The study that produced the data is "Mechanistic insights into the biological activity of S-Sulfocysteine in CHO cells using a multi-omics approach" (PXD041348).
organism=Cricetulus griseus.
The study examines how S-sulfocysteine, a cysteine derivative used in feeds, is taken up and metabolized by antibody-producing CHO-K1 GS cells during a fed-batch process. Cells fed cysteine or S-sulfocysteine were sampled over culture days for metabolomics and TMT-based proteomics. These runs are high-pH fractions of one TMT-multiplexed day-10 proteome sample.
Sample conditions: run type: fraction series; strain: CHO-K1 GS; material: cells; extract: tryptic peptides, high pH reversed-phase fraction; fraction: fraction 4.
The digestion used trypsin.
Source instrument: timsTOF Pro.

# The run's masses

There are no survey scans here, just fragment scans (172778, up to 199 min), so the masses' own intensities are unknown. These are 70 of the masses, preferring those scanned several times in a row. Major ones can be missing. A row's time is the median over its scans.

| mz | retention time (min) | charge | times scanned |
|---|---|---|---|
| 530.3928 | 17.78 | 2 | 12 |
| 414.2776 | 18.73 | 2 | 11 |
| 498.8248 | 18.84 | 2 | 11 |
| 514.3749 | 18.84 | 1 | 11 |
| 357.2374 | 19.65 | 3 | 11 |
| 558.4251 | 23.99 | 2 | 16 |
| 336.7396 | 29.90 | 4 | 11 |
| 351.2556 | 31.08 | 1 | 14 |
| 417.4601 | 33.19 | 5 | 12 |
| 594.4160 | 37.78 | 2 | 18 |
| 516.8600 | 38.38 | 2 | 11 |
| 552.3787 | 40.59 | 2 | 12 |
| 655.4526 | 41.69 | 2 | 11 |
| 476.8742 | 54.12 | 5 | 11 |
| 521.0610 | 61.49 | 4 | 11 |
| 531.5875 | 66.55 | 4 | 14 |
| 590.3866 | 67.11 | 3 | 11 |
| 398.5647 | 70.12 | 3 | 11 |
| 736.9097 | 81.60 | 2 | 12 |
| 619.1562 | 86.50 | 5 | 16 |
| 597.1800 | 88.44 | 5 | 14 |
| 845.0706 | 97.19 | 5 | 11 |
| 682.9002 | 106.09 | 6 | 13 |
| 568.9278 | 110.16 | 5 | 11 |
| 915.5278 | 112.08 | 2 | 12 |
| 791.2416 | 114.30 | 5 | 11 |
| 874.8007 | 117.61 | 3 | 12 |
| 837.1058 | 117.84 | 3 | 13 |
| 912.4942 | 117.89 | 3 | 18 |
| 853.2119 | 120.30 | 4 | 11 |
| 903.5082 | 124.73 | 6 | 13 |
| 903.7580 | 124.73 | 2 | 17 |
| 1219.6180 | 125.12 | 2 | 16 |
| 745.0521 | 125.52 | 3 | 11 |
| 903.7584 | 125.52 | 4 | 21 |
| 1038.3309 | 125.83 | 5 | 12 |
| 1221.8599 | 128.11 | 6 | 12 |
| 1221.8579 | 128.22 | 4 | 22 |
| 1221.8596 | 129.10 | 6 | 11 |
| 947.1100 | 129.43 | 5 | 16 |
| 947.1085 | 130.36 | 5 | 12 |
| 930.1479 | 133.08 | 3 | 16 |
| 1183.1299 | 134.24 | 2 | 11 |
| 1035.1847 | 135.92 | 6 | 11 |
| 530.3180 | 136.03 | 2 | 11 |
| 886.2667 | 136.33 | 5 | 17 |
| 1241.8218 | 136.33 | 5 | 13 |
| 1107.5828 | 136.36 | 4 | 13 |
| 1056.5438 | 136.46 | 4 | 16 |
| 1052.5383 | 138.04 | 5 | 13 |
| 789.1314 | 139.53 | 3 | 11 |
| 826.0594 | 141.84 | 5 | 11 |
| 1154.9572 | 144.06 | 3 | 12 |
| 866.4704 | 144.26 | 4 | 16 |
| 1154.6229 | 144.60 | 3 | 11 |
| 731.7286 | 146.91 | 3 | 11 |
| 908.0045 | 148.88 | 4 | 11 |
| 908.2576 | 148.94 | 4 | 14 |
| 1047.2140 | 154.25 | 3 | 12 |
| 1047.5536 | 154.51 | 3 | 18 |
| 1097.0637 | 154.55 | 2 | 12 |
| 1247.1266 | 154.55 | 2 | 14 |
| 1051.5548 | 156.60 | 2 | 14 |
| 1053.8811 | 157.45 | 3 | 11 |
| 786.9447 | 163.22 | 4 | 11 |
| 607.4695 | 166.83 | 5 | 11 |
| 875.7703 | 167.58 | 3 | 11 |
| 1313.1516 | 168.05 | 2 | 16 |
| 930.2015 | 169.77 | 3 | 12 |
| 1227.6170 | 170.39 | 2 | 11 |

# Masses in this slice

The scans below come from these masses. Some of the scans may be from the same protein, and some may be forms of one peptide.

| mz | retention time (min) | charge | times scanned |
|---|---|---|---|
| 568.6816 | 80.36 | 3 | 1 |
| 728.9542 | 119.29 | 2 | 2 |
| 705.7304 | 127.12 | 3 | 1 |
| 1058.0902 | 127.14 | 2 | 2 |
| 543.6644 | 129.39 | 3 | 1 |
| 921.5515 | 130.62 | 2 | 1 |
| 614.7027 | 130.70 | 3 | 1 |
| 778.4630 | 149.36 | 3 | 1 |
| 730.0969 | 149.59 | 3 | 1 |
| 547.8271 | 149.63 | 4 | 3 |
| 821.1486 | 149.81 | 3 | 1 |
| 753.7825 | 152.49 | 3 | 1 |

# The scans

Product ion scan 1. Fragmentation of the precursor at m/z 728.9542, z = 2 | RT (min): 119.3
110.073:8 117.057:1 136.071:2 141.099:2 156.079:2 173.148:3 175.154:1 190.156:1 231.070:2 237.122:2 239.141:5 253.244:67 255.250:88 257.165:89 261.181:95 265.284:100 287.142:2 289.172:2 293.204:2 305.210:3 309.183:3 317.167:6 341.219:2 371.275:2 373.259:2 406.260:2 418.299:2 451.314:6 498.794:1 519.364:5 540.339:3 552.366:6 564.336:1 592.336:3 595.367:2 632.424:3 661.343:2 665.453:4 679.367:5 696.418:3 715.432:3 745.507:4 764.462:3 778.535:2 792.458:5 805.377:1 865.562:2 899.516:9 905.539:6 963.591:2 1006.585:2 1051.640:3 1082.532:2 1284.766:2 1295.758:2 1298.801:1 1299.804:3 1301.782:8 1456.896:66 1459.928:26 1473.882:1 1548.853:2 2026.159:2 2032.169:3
Candidate sequences:
1. (+304.21)-TWSILTK(+304.21) - 0.90
Peak assignments: 406.260 b1; 451.314 y1; 552.366 y2; 564.336 a2; 592.336 b2; 665.453 y3; 679.367 b3; 764.462 a4; 778.535 y4; 792.458 b4; 865.562 y5; 905.539 b5; 1006.585 b6; 1051.640 y6; 1456.896 prec

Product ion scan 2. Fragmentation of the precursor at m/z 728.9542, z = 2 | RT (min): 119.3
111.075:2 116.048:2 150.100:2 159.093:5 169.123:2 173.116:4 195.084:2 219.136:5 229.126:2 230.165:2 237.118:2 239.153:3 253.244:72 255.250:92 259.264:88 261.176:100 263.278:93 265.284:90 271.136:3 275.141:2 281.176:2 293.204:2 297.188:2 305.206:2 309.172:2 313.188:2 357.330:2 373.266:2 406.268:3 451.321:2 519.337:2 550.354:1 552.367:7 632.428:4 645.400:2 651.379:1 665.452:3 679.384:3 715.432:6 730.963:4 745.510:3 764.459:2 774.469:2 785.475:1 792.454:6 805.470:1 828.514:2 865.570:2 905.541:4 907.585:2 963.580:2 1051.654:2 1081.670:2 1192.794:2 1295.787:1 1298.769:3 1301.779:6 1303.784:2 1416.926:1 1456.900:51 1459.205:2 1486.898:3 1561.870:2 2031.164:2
Same precursor as scan 1 and at about the same time. The peaks in common include that scan's b1, b4, b5, y1, y2, y3, y5 and y6.
Candidate sequences:
1. (+304.21)-TWSILTK(+304.21) - 0.90
Peak assignments: 159.093 immonium W; 406.268 b1; 451.321 y1; 552.367 y2; 651.379 a3; 665.452 y3; 679.384 b3; 764.459 a4; 792.454 b4; 865.570 y5; 905.541 b5; 1051.654 y6; 1456.900 prec

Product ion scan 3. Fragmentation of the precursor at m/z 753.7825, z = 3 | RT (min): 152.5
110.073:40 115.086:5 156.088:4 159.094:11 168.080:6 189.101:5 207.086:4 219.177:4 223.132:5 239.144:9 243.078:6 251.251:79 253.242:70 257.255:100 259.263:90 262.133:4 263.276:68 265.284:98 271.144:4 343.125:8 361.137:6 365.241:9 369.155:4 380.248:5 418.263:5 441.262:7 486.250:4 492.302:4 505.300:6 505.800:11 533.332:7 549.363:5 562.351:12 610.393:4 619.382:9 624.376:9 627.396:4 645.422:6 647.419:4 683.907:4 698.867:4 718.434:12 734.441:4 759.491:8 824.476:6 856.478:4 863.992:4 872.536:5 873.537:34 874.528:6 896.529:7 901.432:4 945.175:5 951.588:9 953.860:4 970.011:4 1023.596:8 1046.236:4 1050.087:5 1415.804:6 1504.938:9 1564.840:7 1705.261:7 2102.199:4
Candidate sequences:
1. (+304.21)-IDLLNHLIQASQSK(+304.21)A - 0.90
Peak assignments: 110.073 immonium H; 505.800 b6++; 533.332 b2; 562.351 b7++; 718.434 b10++; 759.491 b4; 824.476 y5; 873.537 b5

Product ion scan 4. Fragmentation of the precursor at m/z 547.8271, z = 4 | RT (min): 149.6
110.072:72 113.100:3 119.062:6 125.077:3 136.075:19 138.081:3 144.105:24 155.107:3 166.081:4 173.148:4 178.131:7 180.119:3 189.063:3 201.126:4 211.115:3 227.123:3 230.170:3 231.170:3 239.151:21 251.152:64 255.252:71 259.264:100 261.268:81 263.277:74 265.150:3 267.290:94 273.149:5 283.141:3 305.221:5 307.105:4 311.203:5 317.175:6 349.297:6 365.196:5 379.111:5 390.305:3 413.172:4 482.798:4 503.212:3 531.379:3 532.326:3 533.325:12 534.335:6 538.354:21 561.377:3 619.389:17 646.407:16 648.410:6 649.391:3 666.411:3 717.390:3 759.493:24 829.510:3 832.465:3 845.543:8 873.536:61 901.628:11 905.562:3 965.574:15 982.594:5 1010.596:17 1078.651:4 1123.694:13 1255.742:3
Relative to scan 3, this peptide measures about 71.05 Da lighter. Shared peaks include scan 3's b2, b4 and b5.
Candidate sequences:
1. (+304.21)-IDLLNHLIQASQSK(+304.21) - 0.99
Peak assignments: 110.072 immonium H; 365.196 LNH internal; 390.305 a1; 533.325 b2; 538.354 y2; 646.407 b3; 666.411 y3; 759.493 b4; 845.543 a5; 873.536 b5; 982.594 a6; 1010.596 b6

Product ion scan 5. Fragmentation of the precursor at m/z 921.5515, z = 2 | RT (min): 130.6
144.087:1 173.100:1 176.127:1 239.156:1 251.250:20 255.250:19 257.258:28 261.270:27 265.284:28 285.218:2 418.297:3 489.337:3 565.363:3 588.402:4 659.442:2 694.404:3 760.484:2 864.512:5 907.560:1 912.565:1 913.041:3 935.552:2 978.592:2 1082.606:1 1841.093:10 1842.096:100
Candidate sequences:
1. (+304.21)-LAVATFAGIENK(+304.21) - 0.90
Peak assignments: 418.297 b1; 489.337 b2; 565.363 y2; 588.402 b3; 659.442 b4; 694.404 y3; 760.484 b5; 864.512 y5; 907.560 b6; 913.041 prec-NH3++; 935.552 y6; 978.592 b7; 1082.606 y7; 1842.096 prec

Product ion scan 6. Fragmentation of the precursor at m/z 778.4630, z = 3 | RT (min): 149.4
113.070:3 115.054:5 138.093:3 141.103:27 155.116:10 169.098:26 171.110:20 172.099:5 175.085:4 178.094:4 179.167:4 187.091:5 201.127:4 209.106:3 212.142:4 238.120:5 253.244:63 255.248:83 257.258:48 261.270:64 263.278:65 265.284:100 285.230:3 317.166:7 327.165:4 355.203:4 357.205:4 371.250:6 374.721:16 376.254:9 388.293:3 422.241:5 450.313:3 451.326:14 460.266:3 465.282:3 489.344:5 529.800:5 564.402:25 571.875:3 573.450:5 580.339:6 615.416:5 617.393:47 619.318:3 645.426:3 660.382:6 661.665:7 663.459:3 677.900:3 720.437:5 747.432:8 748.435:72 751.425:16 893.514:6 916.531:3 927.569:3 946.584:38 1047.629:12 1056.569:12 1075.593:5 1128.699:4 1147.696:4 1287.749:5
Candidate sequences:
1. (+304.21)-AIAGMPAASLVTPADVIK(+304.21) - 0.99
Peak assignments: 327.165 PAAS internal; 376.254 b1; 451.326 y1; 465.282 y6-NH3++; 489.344 b2; 564.402 y2; 617.393 b4; 720.437 a5; 748.435 b5; 916.531 b7; 946.584 y6; 1047.629 y7; 1056.569 b9-H2O; 1128.699 y8-H2O

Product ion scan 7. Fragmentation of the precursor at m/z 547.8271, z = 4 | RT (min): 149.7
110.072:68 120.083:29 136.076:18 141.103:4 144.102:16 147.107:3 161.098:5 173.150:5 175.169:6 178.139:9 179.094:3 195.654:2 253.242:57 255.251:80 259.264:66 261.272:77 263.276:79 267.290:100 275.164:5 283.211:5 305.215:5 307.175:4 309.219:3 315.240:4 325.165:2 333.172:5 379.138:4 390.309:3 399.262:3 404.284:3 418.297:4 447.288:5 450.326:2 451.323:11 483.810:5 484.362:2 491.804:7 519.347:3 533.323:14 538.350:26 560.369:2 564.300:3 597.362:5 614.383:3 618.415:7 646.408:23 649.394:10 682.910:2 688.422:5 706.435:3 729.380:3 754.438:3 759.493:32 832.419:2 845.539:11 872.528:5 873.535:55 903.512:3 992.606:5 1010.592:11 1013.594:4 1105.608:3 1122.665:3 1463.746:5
The same precursor as scan 4 and at about the same time. The peaks in common include scan 4's b2, b3, b4, b5, b6 and y2.
Candidate sequences:
1. (+304.21)-IDLLNHLIQASQSK(+304.21) - 0.99
Peak assignments: 110.072 immonium H; 305.215 tag ion; 418.297 b1; 451.323 y1; 533.323 b2; 538.350 y2; 618.415 a3; 646.408 b3; 682.910 b9++; 759.493 b4; 845.539 a5; 873.535 b5; 1010.592 b6

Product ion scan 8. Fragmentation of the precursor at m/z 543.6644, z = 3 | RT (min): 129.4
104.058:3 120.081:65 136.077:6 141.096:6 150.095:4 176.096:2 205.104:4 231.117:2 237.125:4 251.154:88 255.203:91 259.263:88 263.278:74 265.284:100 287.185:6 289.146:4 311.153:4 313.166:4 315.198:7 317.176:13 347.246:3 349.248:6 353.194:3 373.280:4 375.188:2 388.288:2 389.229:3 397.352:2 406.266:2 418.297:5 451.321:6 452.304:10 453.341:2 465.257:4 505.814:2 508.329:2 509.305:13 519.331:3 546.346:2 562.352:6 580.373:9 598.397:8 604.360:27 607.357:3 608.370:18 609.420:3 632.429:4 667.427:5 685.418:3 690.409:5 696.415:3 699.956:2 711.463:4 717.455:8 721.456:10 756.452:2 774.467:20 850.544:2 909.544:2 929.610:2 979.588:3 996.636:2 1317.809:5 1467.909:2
Candidate sequences:
1. (+304.21)-IADLGVASFK(+304.21) - 0.99
Peak assignments: 120.081 immonium F; 418.297 b1; 451.321 y1; 580.373 y2-H2O; 598.397 y2; 604.360 b3; 685.418 y3; 717.455 b4; 756.452 y4; 774.467 b5

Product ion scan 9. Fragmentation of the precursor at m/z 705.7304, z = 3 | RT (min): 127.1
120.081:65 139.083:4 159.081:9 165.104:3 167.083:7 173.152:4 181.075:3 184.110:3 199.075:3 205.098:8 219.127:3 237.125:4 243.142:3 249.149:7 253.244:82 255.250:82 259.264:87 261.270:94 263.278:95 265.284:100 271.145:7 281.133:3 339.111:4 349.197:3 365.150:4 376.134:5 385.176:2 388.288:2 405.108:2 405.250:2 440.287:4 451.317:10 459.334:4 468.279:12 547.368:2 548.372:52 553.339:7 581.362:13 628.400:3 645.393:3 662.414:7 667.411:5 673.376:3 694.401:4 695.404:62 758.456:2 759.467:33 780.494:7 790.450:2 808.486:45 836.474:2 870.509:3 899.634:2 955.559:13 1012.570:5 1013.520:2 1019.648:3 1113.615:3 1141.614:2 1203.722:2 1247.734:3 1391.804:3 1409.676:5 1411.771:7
Candidate sequences:
1. (+304.21)-YLNIFGESQPNPK(+304.21) - 0.99
Peak assignments: 120.081 immonium F; 440.287 a1; 451.317 y1; 468.279 b1; 548.372 y2; 581.362 b2; 645.393 y3-NH3; 662.414 y3; 667.411 a3; 695.404 b3; 759.467 y4; 780.494 a4; 808.486 b4; 870.509 y5-NH3; 955.559 b5; 1012.570 b6; 1141.614 b7

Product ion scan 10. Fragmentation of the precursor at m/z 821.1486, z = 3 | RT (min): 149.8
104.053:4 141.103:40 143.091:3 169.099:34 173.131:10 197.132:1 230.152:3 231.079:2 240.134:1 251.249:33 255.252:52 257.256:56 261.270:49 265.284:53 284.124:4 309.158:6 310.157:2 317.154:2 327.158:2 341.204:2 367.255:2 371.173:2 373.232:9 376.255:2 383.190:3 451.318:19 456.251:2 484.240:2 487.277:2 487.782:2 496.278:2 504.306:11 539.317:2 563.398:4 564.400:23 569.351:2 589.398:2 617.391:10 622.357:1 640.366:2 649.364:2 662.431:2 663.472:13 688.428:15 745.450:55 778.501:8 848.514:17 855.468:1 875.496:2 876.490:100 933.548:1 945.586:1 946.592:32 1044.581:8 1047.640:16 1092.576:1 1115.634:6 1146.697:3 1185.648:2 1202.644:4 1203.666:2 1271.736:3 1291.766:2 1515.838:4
Against scan 6, this peptide measures about 128.06 Da heavier. Shared peaks include scan 6's b1, y1, y2, y6 and y7. Shifted by that mass: scan 6's b2 to 617.391 (b4 here), b4 to 745.450 (b6 here), b5 to 876.490 (b7 here), b7 to 1044.581 (b9 here).
Candidate sequences:
1. (+304.21)-AGAIAGMPAASLVTPADVIK(+304.21) - 0.99
Peak assignments: 104.053 immonium M; 240.134 PAA internal; 284.124 PAD internal; 371.173 MPAA internal; 376.255 b1; 383.190 PADV internal; 451.318 y1; 496.278 PADVI internal; 504.306 b3; 539.317 PAASLV internal; 564.400 y2; 589.398 a4; 617.391 b4; 663.472 y3; 688.428 b5; 745.450 b6; 778.501 y4; 876.490 b7; 946.592 y6; 1044.581 b9; 1047.640 y7; 1115.634 b10; 1146.697 y8; 1202.644 b11; 1515.838 b14

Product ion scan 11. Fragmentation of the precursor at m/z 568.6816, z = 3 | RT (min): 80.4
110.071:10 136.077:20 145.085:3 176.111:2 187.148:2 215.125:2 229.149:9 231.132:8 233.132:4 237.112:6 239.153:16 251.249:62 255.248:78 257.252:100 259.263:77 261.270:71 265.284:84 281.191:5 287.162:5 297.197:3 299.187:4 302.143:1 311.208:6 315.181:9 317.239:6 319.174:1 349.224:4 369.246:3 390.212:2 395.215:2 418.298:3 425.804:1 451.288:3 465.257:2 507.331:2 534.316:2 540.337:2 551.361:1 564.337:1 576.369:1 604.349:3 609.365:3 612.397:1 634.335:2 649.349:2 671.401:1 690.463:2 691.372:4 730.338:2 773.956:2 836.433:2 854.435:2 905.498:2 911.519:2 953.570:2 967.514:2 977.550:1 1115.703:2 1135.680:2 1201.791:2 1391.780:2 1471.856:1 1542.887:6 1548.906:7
Candidate sequences:
1. (+304.21)-K(+304.21)IYSTLAGSR - 0.90
Peak assignments: 136.077 immonium Y; 302.143 y3-NH3; 319.174 y3; 390.212 y4; 425.804 b2++; 507.331 b3++; 604.349 y6; 691.372 y7; 836.433 y8-H2O; 854.435 y8; 967.514 y9

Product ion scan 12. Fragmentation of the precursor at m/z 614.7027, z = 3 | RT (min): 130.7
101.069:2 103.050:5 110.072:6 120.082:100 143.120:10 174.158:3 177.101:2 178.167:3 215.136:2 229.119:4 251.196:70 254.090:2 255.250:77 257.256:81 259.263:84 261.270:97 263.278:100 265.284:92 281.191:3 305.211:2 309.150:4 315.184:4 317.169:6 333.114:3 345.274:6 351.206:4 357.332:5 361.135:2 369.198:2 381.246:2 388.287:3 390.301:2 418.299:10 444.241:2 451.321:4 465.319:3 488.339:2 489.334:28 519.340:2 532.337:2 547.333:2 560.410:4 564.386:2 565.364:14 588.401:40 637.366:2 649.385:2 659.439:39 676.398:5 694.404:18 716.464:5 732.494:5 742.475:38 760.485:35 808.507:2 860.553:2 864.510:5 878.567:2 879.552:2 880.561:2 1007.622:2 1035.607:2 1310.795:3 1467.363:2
Same neutral mass as scan 5, in a different charge state and at about the same time. The peaks in common include scan 5's b1, b2, b3, b4, b5, y2, y3 and y5.
Candidate sequences:
1. (+304.21)-LAVATFAGIENK(+304.21) - 0.99
Peak assignments: 120.082 immonium F; 305.211 tag ion; 390.301 a1; 418.299 b1; 451.321 y1; 489.334 b2; 560.410 a3; 565.364 y2; 588.401 b3; 659.439 b4; 676.398 y3-H2O; 694.404 y3; 732.494 a5; 742.475 b5-H2O; 760.485 b5; 864.510 y5; 1007.622 a8; 1035.607 b8

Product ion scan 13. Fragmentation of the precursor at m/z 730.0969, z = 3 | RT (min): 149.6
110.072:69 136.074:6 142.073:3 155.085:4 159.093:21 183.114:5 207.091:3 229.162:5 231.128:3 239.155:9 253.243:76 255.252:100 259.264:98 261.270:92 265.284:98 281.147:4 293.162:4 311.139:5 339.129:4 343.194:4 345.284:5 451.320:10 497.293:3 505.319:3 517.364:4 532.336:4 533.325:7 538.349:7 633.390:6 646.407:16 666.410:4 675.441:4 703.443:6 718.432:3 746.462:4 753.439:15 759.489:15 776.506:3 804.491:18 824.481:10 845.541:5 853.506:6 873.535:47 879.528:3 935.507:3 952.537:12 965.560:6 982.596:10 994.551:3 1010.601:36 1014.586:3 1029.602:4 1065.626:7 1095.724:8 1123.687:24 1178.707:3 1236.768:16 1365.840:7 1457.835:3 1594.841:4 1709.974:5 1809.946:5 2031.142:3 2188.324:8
The same neutral mass as scan 4, in a different charge state and at about the same time. Shared peaks include that scan's b2, b3, b4, b5, b6, y2 and y3.
Candidate sequences:
1. (+304.21)-IDLLNHLIQASQSK(+304.21) - 0.90
Peak assignments: 110.072 immonium H; 451.320 y1; 497.293 b6-NH3++; 533.325 b2; 538.349 y2; 646.407 b3; 666.410 y3; 718.432 b10++; 753.439 y4; 759.489 b4; 824.481 y5; 845.541 a5; 873.535 b5; 935.507 y6-NH3; 952.537 y6; 982.596 a6; 1010.601 b6; 1065.626 y7; 1123.687 b7; 1178.707 y8; 1236.768 b8

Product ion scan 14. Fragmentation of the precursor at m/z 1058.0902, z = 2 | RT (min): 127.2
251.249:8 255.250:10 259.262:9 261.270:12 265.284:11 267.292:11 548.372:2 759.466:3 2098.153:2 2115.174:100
Candidate sequences:
1. (+304.21)-YLNIFGESQPNPK(+304.21) - 0.60
Peak assignments: 548.372 y2; 759.466 y4; 2115.174 prec

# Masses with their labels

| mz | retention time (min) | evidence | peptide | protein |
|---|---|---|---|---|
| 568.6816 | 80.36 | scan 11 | (+304.21)-K(+304.21)IYSTLAGSR | Slc25a13 |
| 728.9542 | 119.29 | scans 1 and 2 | (+304.21)-TWSILTK(+304.21) | Ripk1 |
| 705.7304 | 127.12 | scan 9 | (+304.21)-YLNIFGESQPNPK(+304.21) | Slc25a13 |
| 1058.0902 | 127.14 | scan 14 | (+304.21)-YLNIFGESQPNPK(+304.21) (uncertain) | Slc25a13, if the peptide is right |
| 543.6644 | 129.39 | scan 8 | (+304.21)-IADLGVASFK(+304.21) | Ripk1 |
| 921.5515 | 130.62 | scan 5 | (+304.21)-LAVATFAGIENK(+304.21) | Slc25a13 |
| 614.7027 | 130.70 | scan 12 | (+304.21)-LAVATFAGIENK(+304.21) | Slc25a13 |
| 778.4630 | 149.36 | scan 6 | (+304.21)-AIAGMPAASLVTPADVIK(+304.21) | Slc25a13 |
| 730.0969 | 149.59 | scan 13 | (+304.21)-IDLLNHLIQASQSK(+304.21) | Ripk1 |
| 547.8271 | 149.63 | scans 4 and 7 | (+304.21)-IDLLNHLIQASQSK(+304.21) | Ripk1 |
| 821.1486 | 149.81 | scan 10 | (+304.21)-AGAIAGMPAASLVTPADVIK(+304.21) | Slc25a13 |
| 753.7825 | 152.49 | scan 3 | (+304.21)-IDLLNHLIQASQSK(+304.21)A | Ripk1 |

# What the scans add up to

- Scans 1, 2, 3, 4, 7, 8 and 13: 4 peptides of Receptor-interacting serine/threonine-protein kinase 1 (Ripk1, A0A8C2QHS8). These scans cover residues 154-170 and 645-659 of its 659 residues.
- Scans 5, 6, 9, 10, 11 and 12: 5 peptides of Electrogenic aspartate/glutamate antiporter SLC25A13, mitochondrial (Slc25a13, A0A9J7F2J3). These scans cover residues 44-56, 235-244, 527-546 and 643-654 of its 676 residues. Scan 14 may belong here too.